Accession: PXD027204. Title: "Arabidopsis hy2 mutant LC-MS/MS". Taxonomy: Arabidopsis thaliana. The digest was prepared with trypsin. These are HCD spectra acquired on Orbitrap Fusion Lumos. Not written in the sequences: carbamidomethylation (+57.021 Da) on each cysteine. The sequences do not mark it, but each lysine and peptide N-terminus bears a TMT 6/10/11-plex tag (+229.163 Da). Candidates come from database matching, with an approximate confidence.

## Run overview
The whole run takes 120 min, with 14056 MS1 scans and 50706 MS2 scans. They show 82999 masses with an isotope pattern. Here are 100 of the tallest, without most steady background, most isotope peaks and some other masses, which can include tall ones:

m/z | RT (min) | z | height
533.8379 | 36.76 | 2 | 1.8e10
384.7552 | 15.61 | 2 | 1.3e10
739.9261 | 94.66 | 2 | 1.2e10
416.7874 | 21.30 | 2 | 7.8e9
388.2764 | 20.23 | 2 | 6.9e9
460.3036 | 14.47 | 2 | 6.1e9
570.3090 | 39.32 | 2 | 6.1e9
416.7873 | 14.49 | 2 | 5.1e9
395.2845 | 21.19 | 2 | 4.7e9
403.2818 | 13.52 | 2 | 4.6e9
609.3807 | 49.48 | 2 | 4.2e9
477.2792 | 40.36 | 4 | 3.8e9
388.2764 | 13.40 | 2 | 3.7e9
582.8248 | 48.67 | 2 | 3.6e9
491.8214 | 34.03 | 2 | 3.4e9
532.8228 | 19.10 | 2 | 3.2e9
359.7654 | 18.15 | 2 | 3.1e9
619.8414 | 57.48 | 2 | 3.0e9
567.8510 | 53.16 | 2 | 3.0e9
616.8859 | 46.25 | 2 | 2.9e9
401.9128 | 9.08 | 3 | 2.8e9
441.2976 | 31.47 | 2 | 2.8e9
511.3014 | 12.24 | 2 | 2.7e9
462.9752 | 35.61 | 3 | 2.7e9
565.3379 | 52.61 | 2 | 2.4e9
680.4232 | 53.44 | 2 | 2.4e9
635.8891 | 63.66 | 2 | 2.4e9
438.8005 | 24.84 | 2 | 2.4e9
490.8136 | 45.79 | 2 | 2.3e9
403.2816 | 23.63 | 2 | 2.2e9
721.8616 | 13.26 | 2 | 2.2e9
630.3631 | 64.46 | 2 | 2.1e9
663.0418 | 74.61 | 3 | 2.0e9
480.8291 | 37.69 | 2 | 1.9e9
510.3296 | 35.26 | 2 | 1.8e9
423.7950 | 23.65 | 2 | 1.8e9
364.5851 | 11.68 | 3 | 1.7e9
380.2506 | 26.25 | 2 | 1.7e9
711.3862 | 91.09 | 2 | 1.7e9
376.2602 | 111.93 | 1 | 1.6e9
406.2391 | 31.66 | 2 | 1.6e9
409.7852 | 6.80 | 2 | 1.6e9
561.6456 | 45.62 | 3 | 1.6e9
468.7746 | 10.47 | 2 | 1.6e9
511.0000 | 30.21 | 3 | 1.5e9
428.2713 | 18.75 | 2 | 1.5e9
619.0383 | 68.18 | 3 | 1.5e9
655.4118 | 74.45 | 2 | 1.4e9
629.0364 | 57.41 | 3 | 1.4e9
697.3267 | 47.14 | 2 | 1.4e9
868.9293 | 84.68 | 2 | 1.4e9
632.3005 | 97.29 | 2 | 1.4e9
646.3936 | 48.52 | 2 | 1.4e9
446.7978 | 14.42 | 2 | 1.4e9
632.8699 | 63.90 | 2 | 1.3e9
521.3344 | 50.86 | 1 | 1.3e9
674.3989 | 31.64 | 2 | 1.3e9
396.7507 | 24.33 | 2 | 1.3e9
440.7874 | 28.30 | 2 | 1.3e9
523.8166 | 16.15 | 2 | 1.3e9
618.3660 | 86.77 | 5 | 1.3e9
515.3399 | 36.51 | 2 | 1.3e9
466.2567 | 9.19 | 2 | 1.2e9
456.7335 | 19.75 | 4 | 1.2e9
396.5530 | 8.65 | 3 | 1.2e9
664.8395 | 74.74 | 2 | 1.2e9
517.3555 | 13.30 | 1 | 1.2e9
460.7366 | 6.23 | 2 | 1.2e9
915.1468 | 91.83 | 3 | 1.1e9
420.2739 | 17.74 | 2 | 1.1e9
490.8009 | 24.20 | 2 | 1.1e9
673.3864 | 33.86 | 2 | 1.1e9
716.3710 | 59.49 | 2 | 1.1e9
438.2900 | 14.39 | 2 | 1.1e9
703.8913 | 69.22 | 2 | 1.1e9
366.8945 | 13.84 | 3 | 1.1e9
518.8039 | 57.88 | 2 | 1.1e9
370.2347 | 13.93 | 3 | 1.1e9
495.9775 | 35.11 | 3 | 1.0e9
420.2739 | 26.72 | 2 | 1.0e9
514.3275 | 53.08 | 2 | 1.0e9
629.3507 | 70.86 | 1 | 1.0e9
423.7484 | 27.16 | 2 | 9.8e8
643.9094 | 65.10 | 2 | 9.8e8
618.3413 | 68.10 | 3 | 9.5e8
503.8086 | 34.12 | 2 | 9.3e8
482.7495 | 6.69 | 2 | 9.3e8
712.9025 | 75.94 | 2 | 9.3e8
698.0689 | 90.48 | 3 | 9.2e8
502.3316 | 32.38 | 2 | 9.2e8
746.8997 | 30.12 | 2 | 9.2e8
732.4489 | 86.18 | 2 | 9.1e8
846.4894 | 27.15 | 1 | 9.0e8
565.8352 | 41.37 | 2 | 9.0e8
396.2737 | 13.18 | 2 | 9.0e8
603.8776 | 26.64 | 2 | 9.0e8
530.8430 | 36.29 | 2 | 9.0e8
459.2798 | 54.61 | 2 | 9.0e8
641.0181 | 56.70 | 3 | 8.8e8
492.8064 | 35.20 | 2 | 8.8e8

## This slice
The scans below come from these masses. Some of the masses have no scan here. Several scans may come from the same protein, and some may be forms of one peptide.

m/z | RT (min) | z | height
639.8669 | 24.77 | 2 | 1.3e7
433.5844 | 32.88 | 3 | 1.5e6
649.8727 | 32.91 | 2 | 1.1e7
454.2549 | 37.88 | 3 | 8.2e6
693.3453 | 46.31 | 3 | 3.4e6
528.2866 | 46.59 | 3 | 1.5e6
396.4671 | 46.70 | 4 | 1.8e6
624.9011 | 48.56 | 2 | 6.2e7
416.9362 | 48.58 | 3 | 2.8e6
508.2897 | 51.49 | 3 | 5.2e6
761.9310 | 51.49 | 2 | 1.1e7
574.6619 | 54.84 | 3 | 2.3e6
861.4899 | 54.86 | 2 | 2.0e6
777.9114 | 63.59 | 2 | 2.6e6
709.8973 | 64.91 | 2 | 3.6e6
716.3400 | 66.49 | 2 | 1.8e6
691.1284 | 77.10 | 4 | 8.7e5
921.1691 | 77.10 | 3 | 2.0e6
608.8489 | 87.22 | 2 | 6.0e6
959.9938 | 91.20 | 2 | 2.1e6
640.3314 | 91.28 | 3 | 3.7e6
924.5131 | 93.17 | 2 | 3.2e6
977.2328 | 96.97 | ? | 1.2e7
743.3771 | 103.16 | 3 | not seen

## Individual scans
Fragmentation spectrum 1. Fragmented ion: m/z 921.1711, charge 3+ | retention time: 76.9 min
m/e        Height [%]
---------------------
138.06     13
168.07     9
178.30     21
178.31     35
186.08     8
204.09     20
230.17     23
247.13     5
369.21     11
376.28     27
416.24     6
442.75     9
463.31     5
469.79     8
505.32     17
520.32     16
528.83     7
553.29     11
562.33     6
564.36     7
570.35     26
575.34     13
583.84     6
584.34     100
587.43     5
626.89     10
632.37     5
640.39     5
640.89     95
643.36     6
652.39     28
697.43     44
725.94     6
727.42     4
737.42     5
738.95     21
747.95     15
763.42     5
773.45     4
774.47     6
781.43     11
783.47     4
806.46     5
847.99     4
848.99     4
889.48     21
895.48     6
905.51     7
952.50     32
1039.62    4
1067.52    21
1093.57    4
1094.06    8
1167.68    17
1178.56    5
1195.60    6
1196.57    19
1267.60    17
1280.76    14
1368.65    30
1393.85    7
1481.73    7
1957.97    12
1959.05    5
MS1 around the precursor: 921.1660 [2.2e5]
First choice: KSYTTQLITAEDGNEFEK, 0.99
Source protein: hypothetical protein (AT9943_LOCUS1658, A0A7G2DWH1)
Annotated peaks: 376.28 y1, 505.32 y2, 652.39 y3, 781.43 y4, 895.48 y5, 952.50 y6, 1067.52 y7, 1196.57 y8, 1267.60 y9, 1368.65 y10, 1481.73 y11, 587.43 b1, 469.79 b4 2+, 1039.62 b5, 520.32 b5 2+, 1167.68 b6, 584.34 b6 2+, 1280.76 b7, 640.89 b7 2+, 1393.85 b8, 697.43 b8 2+, 747.95 b9 2+, 783.47 b10 2+, 847.99 b11 2+, 905.51 b12 2+, 763.42 y4-H2O, 1178.56 y8-H2O, 575.34 b6-H2O 2+, 632.37 b7-NH3 2+, 738.95 b9-H2O 2+, 774.47 b10-H2O 2+, 230.17 tag ion

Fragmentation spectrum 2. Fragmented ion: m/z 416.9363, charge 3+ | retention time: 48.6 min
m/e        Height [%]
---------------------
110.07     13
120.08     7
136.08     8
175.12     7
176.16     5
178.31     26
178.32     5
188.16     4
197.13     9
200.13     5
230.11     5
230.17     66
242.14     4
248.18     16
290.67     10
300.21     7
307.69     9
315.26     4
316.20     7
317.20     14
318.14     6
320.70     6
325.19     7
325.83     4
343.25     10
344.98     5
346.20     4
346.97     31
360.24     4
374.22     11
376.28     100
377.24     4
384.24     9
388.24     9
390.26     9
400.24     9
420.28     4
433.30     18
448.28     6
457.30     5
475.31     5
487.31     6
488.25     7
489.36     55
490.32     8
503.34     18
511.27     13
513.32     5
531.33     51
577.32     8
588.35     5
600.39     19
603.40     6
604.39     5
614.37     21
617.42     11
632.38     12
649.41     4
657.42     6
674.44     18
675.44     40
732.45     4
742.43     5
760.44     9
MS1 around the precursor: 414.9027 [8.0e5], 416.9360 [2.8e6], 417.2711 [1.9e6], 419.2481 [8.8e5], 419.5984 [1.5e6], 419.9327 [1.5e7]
First choice: SLTTQIK, 0.45; or SLTTQLK, 0.45
These differ only by I and L, which have the same mass.
Source protein: Protein Brevis radix-like 1 (BRXL1, O82281)
Annotated peaks (first sequence): 376.28 y1, 489.36 y2, 617.42 y3, 317.20 b1, 531.33 b3, 632.38 b4, 760.44 b5, 600.39 y3-NH3, 513.32 b3-H2O, 614.37 b4-H2O, 742.43 b5-H2O, 503.34 a3, 604.39 a4, 732.45 a5, 230.17 tag ion

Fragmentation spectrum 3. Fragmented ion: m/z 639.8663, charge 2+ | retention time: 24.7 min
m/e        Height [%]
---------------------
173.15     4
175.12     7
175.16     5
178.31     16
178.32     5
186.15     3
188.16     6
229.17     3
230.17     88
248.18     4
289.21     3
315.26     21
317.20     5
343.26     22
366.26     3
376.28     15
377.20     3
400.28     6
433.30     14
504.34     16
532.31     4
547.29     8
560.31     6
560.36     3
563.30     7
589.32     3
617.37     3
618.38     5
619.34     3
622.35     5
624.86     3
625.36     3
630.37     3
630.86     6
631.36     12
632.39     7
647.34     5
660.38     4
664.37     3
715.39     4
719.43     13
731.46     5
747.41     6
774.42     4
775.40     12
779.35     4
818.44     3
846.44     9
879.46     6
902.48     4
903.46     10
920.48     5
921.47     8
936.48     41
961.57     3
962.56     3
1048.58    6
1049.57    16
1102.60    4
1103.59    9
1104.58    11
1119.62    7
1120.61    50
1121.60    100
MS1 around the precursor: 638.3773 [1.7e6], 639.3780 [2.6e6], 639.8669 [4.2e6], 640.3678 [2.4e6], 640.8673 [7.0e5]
First choice: IGCSQAGK, 0.99
Source protein: Phenylalanine--tRNA ligase alpha subunit, cytoplasmic (At4g39280, Q9T034)
Annotated peaks: 376.28 y1, 433.30 y2, 504.34 y3, 632.39 y4, 719.43 y5, 879.46 y6, 936.48 y7, 343.26 b1, 400.28 b2, 560.31 b3, 647.34 b4, 775.40 b5, 846.44 b6, 903.46 b7, 315.26 a1, 532.31 a3, 619.34 a4, 747.41 a5, 818.44 a6, 630.86 p-H2O 2+, 631.36 p-NH3 2+, 230.17 tag ion
Another precursor seems to contribute: STELNQK, charge 2, m/z 639.38; its peaks: 547.29 b3, 618.38 y3, 660.38 b4, 731.46 y4, 774.42 b5, 902.48 b6

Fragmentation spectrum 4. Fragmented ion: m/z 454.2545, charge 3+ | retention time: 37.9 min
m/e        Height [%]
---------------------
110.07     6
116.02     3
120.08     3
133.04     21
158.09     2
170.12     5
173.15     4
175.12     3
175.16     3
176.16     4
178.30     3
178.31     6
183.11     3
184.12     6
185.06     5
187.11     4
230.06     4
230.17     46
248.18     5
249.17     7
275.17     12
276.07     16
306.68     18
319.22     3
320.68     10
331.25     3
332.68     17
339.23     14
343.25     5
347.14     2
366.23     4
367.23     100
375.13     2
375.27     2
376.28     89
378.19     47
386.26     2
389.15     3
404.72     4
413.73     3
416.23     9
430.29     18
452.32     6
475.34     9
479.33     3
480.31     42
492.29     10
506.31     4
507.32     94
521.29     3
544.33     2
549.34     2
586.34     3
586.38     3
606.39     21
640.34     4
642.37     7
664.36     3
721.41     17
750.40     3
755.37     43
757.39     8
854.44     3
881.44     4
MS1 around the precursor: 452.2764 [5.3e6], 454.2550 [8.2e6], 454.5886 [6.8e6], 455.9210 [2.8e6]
First choice: HICDVMK, 0.99
Source protein: hypothetical protein (AT9943_LOCUS1658, A0A7G2DWH1)
Annotated peaks: 376.28 y1, 507.32 y2, 606.39 y3, 721.41 y4, 881.44 y5, 367.23 b1, 184.12 b1 2+, 480.31 b2, 640.34 b3, 320.68 b3 2+, 755.37 b4, 378.19 b4 2+, 854.44 b5, 339.23 a1, 452.32 a2, 276.07 CD internal, 375.13 CDV internal, 389.15 ICD internal, 110.07 Imm-H, 133.04 Imm-C(cam), 230.17 tag ion

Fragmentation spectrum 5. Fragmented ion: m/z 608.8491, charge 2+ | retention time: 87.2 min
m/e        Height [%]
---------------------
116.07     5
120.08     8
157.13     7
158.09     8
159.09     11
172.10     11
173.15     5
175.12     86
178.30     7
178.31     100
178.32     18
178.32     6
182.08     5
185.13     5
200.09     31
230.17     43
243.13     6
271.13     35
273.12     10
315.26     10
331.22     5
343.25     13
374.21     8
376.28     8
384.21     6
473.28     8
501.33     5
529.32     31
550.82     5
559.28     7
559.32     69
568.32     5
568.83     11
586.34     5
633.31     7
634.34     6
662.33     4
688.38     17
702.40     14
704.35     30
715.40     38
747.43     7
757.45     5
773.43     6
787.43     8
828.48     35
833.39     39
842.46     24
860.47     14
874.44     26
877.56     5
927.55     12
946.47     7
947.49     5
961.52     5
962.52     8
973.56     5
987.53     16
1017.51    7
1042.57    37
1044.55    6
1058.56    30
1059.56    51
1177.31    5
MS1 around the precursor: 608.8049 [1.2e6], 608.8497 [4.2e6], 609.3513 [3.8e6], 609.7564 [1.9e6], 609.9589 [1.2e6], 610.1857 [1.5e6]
First choice: LGEWLVDR, 0.95
Source protein: CDK5RAP3 protein homolog (At5g06830, Q9FG23)
Annotated peaks: 175.12 y1, 688.38 y5, 874.44 y7, 343.25 b1, 529.32 b3, 715.40 b4, 828.48 b5, 927.55 b6, 1042.57 b7, 158.09 y1-NH3, 273.12 y2-NH3, 315.26 a1, 501.33 a3, 159.09 Imm-W, 230.17 tag ion

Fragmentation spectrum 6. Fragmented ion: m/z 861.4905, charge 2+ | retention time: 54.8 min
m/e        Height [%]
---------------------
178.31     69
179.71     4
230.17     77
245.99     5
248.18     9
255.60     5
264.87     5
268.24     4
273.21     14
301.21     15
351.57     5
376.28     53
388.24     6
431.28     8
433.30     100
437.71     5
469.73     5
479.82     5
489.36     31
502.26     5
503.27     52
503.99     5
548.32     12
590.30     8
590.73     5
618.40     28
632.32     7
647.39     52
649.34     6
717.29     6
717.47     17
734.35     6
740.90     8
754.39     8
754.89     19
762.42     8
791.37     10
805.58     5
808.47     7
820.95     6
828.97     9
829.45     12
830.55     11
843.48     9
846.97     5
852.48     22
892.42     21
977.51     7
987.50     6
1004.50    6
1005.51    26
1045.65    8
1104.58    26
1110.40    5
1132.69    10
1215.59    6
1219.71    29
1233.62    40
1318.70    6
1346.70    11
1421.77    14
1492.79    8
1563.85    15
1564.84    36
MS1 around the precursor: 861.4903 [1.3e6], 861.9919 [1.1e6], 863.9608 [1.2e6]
First choice: ASDSSGGTLVEIK, 0.99
Source protein: Phosphoglucan phosphatase LSF1, chloroplastic (LSF1, F4J117)
Annotated peaks: 376.28 y1, 489.36 y2, 618.40 y3, 717.47 y4, 830.55 y5, 1045.65 y8, 1132.69 y9, 1219.71 y10, 1421.77 y12, 301.21 b1, 388.24 b2, 503.27 b3, 590.30 b4, 734.35 b6, 791.37 b7, 892.42 b8, 1005.51 b9, 1104.58 b10, 1233.62 b11, 1346.70 b12, 987.50 b9-H2O, 273.21 a1, 977.51 a9, 852.48 p-H2O 2+, 230.17 tag ion

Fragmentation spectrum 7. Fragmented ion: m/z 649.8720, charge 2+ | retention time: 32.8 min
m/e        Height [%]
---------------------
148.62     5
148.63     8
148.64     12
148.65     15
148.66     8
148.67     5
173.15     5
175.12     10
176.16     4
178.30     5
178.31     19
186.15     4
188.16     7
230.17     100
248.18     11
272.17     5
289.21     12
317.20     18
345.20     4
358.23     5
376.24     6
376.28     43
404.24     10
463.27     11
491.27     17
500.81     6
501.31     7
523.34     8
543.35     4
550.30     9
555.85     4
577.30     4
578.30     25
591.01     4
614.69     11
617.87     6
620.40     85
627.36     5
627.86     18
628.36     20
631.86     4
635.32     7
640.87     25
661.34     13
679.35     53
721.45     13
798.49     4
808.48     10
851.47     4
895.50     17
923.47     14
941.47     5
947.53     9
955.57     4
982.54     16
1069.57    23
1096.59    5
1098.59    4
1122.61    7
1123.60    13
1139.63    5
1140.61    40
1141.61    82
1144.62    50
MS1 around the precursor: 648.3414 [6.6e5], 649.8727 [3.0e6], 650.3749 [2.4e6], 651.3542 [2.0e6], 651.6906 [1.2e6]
First choice: SSSSTPFK, 0.99
Source protein: Phosphoglucan phosphatase LSF1, chloroplastic (LSF1, F4J117)
Annotated peaks: 376.28 y1, 523.34 y2, 620.40 y3, 721.45 y4, 808.48 y5, 895.50 y6, 982.54 y7, 317.20 b1, 404.24 b2, 491.27 b3, 578.30 b4, 679.35 b5, 923.47 b7, 661.34 b5-H2O, 289.21 a1, 376.24 a2, 463.27 a3, 550.30 a4, 640.87 p-H2O 2+, 230.17 tag ion

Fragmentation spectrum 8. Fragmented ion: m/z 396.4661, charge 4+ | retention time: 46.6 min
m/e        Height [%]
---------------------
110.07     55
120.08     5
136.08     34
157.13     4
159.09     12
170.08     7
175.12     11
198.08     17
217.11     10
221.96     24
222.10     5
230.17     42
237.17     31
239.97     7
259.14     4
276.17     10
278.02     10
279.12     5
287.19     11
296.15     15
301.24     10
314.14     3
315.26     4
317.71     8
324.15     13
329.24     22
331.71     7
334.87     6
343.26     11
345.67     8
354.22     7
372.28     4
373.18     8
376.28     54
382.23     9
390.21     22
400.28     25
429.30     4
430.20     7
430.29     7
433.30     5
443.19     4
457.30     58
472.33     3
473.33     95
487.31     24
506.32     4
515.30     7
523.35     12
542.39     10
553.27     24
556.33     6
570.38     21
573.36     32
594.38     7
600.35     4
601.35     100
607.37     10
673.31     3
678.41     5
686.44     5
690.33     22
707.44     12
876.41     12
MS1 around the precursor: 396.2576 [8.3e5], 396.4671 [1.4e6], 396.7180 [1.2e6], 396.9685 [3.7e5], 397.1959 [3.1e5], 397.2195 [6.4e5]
First choice: VAGIHWHYNTR, 0.99
Source protein: Beta-amylase 3, chloroplastic (BAM3, O23553)
Annotated peaks: 175.12 y1, 276.17 y2, 390.21 y3, 553.27 y4, 690.33 y5, 345.67 y5 2+, 876.41 y6, 329.24 b1, 400.28 b2, 457.30 b3, 570.38 b4, 707.44 b5, 354.22 b5 2+, 259.14 y2-NH3, 373.18 y3-NH3, 673.31 y5-NH3, 430.20 y6-NH3 2+, 301.24 a1, 372.28 a2, 429.30 a3, 542.39 a4, 110.07 Imm-H, 136.08 Imm-Y, 159.09 Imm-W, 230.17 tag ion

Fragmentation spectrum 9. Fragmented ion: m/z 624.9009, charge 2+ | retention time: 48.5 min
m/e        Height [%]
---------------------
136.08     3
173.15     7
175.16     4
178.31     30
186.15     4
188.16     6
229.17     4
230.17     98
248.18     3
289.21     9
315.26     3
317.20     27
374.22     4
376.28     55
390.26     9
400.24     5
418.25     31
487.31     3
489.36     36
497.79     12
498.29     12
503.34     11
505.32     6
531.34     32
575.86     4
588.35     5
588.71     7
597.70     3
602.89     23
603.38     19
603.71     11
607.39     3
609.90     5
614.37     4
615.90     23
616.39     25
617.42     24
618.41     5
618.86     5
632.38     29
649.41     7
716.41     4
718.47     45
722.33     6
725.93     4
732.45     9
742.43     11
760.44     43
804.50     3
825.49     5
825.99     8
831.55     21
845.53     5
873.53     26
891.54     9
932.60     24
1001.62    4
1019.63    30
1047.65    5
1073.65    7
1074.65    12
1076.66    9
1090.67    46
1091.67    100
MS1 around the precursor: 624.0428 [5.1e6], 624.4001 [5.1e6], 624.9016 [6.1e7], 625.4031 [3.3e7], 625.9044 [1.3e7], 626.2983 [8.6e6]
First choice: STLTQIK, 0.65
Annotated peaks: 376.28 y1, 489.36 y2, 617.42 y3, 718.47 y4, 831.55 y5, 932.60 y6, 317.20 b1, 418.25 b2, 531.34 b3, 632.38 b4, 760.44 b5, 873.53 b6, 400.24 b2-H2O, 614.37 b4-H2O, 742.43 b5-H2O, 289.21 a1, 390.26 a2, 503.34 a3, 732.45 a5, 845.53 a6, 615.90 p-H2O 2+, 230.17 tag ion, 616.39 p-H2O 2+ isotope

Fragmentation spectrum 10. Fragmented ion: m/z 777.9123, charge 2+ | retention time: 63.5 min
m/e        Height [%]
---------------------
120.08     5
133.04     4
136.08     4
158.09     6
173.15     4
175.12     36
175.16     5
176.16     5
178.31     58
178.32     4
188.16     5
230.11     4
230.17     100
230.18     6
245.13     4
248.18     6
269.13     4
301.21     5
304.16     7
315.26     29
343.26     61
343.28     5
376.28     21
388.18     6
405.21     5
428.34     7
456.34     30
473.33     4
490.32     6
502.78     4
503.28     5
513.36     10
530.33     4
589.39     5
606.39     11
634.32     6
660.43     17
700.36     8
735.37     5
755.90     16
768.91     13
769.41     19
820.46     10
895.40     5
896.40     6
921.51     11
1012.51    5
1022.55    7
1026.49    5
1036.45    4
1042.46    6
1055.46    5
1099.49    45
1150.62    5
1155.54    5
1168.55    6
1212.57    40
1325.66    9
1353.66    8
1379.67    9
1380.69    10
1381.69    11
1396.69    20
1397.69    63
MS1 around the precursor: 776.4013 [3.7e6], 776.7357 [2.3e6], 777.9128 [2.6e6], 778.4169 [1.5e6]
First choice: LIGFCTTQTER, 0.99
Source protein: Probable LRR receptor-like serine/threonine-protein kinase At5g65240 (At5g65240, C0LGX1) (or a close relative)
Annotated peaks: 175.12 y1, 304.16 y2, 405.21 y3, 634.32 y5, 735.37 y6, 895.40 y7, 1042.46 y8, 1099.49 y9, 1212.57 y10, 343.26 b1, 456.34 b2, 513.36 b3, 660.43 b4, 820.46 b5, 921.51 b6, 1022.55 b7, 1150.62 b8, 158.09 y1-NH3, 388.18 y3-NH3, 315.26 a1, 428.34 a2, 768.91 p-H2O 2+, 769.41 p-NH3 2+, 230.11 TQ internal, 120.08 Imm-F, 133.04 Imm-C(cam), 230.17 tag ion

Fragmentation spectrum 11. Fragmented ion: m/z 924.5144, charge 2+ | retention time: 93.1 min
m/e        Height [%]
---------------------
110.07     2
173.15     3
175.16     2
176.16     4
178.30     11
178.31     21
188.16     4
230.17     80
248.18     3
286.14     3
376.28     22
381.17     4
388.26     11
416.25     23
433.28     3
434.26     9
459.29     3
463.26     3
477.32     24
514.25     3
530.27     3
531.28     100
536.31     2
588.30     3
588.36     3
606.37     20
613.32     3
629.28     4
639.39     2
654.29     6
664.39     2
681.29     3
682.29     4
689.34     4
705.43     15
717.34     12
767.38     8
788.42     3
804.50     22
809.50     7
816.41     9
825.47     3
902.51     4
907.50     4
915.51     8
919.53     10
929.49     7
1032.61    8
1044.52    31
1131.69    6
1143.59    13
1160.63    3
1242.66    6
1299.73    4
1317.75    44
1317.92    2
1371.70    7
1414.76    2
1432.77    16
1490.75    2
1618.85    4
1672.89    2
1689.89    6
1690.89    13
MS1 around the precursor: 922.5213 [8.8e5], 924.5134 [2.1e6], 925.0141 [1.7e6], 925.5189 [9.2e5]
First choice: WNGEVLDVVETK isolated at M+1, 0.90
Source protein: Probable carboxylesterase 13 (CXE13, Q9SMM9)
Annotated peaks: 376.28 y1, 477.32 y2, 606.37 y3, 705.43 y4, 804.50 y5, 919.53 y6, 1032.61 y7, 1131.69 y8, 1317.75 y10, 416.25 b1, 588.36 y3-H2O, 902.51 y6-NH3, 1299.73 y10-H2O, 1414.76 y11-NH3, 388.26 a1, 915.51 p-NH3 2+, 286.14 GEV internal, 230.17 tag ion

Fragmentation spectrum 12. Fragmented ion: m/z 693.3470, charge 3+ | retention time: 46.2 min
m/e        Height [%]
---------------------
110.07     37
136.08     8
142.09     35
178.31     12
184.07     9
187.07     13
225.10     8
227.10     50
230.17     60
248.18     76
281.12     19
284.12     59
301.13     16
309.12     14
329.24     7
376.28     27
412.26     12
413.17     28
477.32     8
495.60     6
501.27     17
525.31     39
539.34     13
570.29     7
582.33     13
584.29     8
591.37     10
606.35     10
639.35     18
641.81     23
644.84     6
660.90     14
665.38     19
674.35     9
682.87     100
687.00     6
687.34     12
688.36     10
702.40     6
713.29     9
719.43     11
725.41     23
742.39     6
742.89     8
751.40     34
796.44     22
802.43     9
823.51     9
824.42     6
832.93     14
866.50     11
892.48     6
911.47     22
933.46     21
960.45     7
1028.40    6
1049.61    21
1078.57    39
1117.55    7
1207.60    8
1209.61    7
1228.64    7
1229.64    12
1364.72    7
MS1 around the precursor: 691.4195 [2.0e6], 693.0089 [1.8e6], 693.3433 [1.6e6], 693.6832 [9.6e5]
First choice: TNWGTSGPHDAGEYK, 0.90
Source protein: Beta-amylase 3, chloroplastic (BAM3, O23553)
Annotated peaks: 376.28 y1, 539.34 y2, 725.41 y4, 796.44 y5, 911.47 y6, 688.36 b4, 933.46 b7, 584.29 b9 2+, 641.81 b10 2+, 687.34 p-H2O 3+, 110.07 Imm-H, 136.08 Imm-Y, 230.17 tag ion

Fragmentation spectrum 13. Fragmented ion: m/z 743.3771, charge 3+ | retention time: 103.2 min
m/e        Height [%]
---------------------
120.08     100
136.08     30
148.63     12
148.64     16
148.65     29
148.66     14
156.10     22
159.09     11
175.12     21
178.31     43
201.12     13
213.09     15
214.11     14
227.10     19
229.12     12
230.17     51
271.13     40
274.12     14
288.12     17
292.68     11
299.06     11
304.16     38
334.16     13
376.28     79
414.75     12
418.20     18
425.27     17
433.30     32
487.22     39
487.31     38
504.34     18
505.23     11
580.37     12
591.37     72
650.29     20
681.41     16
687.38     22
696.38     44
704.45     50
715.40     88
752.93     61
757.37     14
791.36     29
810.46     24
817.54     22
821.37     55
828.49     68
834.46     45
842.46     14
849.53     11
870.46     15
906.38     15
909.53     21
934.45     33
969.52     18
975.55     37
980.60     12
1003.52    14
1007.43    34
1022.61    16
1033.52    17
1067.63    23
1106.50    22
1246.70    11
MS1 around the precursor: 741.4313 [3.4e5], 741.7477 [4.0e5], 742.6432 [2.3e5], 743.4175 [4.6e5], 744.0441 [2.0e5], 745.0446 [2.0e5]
First choice: GSIPMIFFVTDGSVEDER, 0.99
Source protein: hypothetical protein (AT9943_LOCUS1658, A0A7G2DWH1)
Annotated peaks: 175.12 y1, 304.16 y2, 791.36 y7, 906.38 y8, 1007.43 y9, 1106.50 y10, 757.37 y13 2+, 487.31 b3, 715.40 b5, 828.49 b6, 975.55 b7, 120.08 Imm-F, 230.17 tag ion
Another precursor seems to contribute: TM(ox)NDGGIVPDLTTYSHLVETFGK, charge 4, m/z 743.14; its peaks: 376.28 y1, 433.30 y2, 580.37 y3, 681.41 y4, 810.46 y5, 821.37 b6, 909.53 y6, 934.45 b7, 1022.61 y7, 1033.52 b8, 1246.70 y9

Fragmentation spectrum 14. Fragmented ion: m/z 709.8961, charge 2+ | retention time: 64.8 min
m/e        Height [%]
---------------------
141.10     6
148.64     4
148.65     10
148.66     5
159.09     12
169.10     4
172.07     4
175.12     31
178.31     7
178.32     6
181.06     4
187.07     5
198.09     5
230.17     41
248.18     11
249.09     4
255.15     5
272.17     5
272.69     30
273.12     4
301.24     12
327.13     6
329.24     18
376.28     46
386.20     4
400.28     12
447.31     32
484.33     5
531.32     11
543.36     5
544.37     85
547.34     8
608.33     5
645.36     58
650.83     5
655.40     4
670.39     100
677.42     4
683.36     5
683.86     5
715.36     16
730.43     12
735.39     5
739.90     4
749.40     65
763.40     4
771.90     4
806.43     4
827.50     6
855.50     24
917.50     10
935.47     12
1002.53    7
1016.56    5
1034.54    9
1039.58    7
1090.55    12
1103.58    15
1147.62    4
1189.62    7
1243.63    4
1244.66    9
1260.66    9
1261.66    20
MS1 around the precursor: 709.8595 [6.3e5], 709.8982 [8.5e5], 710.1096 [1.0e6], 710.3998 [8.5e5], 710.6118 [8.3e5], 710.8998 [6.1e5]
First choice: GFEATAEVLPR, 0.90
Source protein: Transcriptional corepressor SEUSS (SEU, Q8W234)
Annotated peaks: 175.12 y1, 272.17 y2, 484.33 y4, 735.39 b5, 806.43 b6, 935.47 b7, 1034.54 b8, 1147.62 b9, 255.15 y2-NH3, 230.17 tag ion

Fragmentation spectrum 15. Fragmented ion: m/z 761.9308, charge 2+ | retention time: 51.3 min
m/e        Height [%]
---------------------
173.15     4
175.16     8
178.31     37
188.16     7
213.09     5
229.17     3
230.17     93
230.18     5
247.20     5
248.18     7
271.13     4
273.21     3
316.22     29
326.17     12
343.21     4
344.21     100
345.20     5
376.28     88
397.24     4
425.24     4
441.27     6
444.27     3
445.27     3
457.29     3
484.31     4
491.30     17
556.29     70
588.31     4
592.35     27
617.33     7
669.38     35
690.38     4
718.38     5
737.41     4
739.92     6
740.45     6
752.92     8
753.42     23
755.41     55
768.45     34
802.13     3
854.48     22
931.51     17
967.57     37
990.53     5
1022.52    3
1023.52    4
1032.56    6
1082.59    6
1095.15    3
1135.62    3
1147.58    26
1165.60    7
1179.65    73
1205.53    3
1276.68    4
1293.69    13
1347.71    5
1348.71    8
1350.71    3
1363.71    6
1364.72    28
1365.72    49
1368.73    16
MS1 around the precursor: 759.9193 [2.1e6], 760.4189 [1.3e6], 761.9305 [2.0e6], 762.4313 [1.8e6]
First choice: NPDLVYTDK, 0.99
Source protein: Beta-amylase 3, chloroplastic (BAM3, O23553)
Annotated peaks: 376.28 y1, 491.30 y2, 592.35 y3, 755.41 y4, 854.48 y5, 967.57 y6, 1082.59 y7, 1179.65 y8, 344.21 b1, 441.27 b2, 556.29 b3, 669.38 b4, 768.45 b5, 931.51 b6, 1032.56 b7, 1147.58 b8, 737.41 y4-H2O, 316.22 a1, 752.92 p-H2O 2+, 753.42 p-NH3 2+, 213.09 PD internal, 326.17 PDL internal, 425.24 PDLV internal, 588.31 PDLVY internal, 230.17 tag ion

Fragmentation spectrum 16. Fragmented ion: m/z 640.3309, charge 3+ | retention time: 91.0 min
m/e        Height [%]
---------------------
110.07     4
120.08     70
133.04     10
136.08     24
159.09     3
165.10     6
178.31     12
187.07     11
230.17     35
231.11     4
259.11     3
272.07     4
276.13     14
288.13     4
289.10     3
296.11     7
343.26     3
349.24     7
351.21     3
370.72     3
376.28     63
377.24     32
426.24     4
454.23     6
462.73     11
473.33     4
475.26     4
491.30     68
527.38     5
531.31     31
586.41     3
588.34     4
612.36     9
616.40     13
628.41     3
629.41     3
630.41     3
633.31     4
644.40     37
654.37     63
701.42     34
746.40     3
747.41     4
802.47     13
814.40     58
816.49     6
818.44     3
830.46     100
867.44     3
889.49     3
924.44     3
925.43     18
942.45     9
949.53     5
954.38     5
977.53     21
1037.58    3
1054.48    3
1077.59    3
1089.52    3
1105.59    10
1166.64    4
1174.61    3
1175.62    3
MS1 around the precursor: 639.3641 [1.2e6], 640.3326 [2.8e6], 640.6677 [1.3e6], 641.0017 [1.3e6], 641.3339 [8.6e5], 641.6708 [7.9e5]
First choice: FPGIGEFQCYDK, 0.99
Source protein: Beta-amylase 3, chloroplastic (BAM3, O23553) (or a close relative)
Annotated peaks: 376.28 y1, 491.30 y2, 654.37 y3, 814.40 y4, 942.45 y5, 1089.52 y6, 377.24 b1, 531.31 b3, 644.40 b4, 701.42 b5, 830.46 b6, 977.53 b7, 1105.59 b8, 924.44 y5-H2O, 925.43 y5-NH3, 462.73 y5-H2O 2+, 349.24 a1, 616.40 a4, 802.47 a6, 949.53 a7, 1077.59 a8, 187.07 GE internal, 276.13 FQ internal, 289.10 QC internal, 454.23 PGIGE internal, 120.08 Imm-F, 133.04 Imm-C(cam), 136.08 Imm-Y, 230.17 tag ion

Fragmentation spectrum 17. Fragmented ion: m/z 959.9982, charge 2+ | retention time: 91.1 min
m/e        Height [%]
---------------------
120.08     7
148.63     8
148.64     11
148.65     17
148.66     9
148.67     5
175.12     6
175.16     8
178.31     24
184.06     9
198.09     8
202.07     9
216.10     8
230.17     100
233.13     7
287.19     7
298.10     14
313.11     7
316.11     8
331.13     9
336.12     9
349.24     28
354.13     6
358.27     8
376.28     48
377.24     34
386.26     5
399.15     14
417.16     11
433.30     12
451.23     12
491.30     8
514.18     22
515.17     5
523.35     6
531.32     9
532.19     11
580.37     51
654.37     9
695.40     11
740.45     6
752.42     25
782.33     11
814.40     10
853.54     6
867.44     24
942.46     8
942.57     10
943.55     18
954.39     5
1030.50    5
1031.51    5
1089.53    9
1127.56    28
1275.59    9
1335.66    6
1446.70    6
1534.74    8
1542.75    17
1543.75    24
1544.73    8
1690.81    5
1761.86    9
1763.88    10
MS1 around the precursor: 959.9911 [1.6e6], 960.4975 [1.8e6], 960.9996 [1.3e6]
Same neutral mass as scan 16, in a different charge state and at about the same time. Shared peaks include scan 16's b1, b3, y1, y2, y3, y4, y5 and y6.
First choice: FPGIGEFQCYDK, 0.99
Source protein: Beta-amylase 3, chloroplastic (BAM3, O23553) (or a close relative)
Annotated peaks: 376.28 y1, 491.30 y2, 654.37 y3, 814.40 y4, 942.46 y5, 1089.53 y6, 1275.59 y8, 1542.75 y11, 377.24 b1, 531.32 b3, 358.27 y1-H2O, 349.24 a1, 120.08 Imm-F, 230.17 tag ion, 1543.75 y11 isotope
Another precursor seems to contribute: GVGPISLIGDESDFER, charge 2, m/z 960.50; its peaks: 175.12 y1, 386.26 b2, 451.23 y3, 740.45 b6, 782.33 y6, 853.54 b7, 1534.74 y14

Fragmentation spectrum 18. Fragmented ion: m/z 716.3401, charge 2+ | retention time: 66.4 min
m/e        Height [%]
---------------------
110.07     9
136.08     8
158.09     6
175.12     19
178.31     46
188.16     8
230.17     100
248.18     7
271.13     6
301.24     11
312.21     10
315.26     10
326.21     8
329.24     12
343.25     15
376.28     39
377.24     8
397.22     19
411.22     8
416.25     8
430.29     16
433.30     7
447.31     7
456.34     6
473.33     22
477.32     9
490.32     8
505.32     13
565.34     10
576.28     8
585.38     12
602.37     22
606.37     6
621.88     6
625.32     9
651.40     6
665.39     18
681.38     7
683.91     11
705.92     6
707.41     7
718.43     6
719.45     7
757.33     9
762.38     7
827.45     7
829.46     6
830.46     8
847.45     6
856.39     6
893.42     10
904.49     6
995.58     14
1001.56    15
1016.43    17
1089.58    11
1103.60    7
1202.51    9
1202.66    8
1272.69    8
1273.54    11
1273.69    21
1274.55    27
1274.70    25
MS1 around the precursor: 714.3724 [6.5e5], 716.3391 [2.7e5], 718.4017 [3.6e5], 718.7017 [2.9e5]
First choice: WCVSMYGSGR, 0.90
Source protein: Transcriptional corepressor SEUSS (SEU, Q8W234)
Annotated peaks: 175.12 y1, 757.33 y7, 856.39 y8, 1016.43 y9, 416.25 b1, 576.28 b2, 762.38 b4, 893.42 b5, 158.09 y1-NH3, 136.08 Imm-Y, 230.17 tag ion

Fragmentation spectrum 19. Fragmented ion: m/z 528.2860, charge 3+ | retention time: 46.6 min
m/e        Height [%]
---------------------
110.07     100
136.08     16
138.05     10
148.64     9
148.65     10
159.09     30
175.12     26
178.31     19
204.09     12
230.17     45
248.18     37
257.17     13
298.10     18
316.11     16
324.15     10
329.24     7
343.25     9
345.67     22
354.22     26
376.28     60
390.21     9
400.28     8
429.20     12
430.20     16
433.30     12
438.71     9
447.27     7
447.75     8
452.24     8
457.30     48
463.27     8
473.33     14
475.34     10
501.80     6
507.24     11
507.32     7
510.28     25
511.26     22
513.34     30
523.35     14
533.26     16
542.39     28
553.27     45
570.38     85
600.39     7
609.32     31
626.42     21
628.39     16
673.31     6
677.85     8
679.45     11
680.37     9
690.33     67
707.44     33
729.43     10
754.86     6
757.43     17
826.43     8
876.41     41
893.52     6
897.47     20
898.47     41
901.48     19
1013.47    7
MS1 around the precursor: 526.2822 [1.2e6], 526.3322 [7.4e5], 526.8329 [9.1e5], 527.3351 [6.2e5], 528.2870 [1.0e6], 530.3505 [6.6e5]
Same neutral mass as scan 8, in a different charge state and at about the same time. Recurring here: that scan's b5, b5 2+, y1, y3, y4, y5, y5 2+ and y6.
First choice: VAGIHWHYNTR, 0.99
Source protein: Beta-amylase 3, chloroplastic (BAM3, O23553)
Annotated peaks: 175.12 y1, 390.21 y3, 553.27 y4, 690.33 y5, 345.67 y5 2+, 876.41 y6, 438.71 y6 2+, 1013.47 y7, 507.24 y7 2+, 329.24 b1, 400.28 b2, 457.30 b3, 570.38 b4, 707.44 b5, 354.22 b5 2+, 893.52 b6, 447.27 b6 2+, 673.31 y5-NH3, 430.20 y6-NH3 2+, 542.39 a4, 679.45 a5, 324.15 HW internal, 110.07 Imm-H, 136.08 Imm-Y, 159.09 Imm-W, 230.17 tag ion

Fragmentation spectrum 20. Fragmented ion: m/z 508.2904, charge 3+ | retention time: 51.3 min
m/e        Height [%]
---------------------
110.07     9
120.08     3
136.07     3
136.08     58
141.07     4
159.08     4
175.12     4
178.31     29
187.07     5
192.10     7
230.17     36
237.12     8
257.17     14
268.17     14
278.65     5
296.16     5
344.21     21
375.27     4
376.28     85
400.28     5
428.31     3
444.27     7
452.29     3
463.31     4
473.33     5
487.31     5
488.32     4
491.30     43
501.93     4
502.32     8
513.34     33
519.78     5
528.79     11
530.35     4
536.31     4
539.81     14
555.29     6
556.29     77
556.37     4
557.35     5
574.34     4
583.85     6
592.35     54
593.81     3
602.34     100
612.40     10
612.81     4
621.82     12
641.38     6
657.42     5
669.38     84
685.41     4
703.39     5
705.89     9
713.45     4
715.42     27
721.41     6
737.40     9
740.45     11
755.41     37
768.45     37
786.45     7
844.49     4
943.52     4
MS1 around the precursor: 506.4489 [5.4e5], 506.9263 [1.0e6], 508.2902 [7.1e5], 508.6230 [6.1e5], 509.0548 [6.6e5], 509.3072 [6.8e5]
Same neutral mass as scan 15, in a different charge state and at about the same time. Shared peaks include that scan's b1, b3, b4, b5, y1, y2, y3 and y4.
First choice: NPDLVYTDK, 0.99
Source protein: Beta-amylase 3, chloroplastic (BAM3, O23553)
Annotated peaks: 376.28 y1, 491.30 y2, 592.35 y3, 755.41 y4, 344.21 b1, 556.29 b3, 669.38 b4, 768.45 b5, 574.34 y3-H2O, 737.40 y4-H2O, 641.38 a4, 740.45 a5, 136.08 Imm-Y, 230.17 tag ion

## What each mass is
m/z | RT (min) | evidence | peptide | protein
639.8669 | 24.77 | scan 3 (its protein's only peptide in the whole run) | IGCSQAGK | At4g39280 (rests on one peptide)
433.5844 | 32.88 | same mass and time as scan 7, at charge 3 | SSSSTPFK | LSF1
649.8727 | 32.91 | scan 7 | SSSSTPFK | LSF1
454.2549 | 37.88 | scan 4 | HICDVMK | hypothetical protein (A0A7G2DWH1)
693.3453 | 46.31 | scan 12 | TNWGTSGPHDAGEYK | BAM3
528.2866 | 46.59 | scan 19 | VAGIHWHYNTR | BAM3
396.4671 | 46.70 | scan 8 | VAGIHWHYNTR | BAM3
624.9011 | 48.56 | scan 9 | STLTQIK (uncertain) | -
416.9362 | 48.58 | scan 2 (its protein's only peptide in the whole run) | SLTTQIK (I or L uncertain) | BRXL1 (rests on one peptide)
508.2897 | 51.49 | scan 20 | NPDLVYTDK | BAM3
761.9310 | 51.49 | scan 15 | NPDLVYTDK | BAM3
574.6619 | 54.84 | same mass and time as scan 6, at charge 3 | ASDSSGGTLVEIK | LSF1
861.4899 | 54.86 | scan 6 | ASDSSGGTLVEIK | LSF1
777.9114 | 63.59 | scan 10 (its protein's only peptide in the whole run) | LIGFCTTQTER | At5g65240 (or a close relative) (rests on one peptide)
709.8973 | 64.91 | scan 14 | GFEATAEVLPR | SEU
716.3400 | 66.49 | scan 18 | WCVSMYGSGR | SEU
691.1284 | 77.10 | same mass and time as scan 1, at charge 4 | KSYTTQLITAEDGNEFEK | hypothetical protein (A0A7G2DWH1)
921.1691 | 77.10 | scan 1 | KSYTTQLITAEDGNEFEK | hypothetical protein (A0A7G2DWH1)
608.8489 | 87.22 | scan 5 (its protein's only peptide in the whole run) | LGEWLVDR | At5g06830 (rests on one peptide)
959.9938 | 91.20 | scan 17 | FPGIGEFQCYDK | BAM3 (or a close relative)
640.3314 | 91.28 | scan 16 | FPGIGEFQCYDK | BAM3 (or a close relative)
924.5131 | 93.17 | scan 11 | WNGEVLDVVETK isolated at M+1 | CXE13
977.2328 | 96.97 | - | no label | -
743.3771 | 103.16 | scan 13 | GSIPMIFFVTDGSVEDER | hypothetical protein (A0A7G2DWH1)

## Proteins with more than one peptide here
- Scans 1, 4 and 13: 3 peptides of hypothetical protein (AT9943_LOCUS1658, A0A7G2DWH1). These scans cover residues 145-162 and 423-447 of its 1087 residues.
- Scans 6 and 7: 2 peptides of Phosphoglucan phosphatase LSF1, chloroplastic (LSF1, F4J117). These scans cover residues 64-71 and 123-135 of its 591 residues.
- Scans 8, 12, 15, 16, 17, 19 and 20: 4 peptides of Beta-amylase 3, chloroplastic (BAM3, O23553). These scans cover residues 192-200, 274-285, 301-315 and 372-382 of its 548 residues. 1 of the peptides could also come from a close relative.
- Scans 14 and 18: 2 peptides of Transcriptional corepressor SEUSS (SEU, Q8W234). These scans cover residues 345-354 and 377-387 of its 877 residues.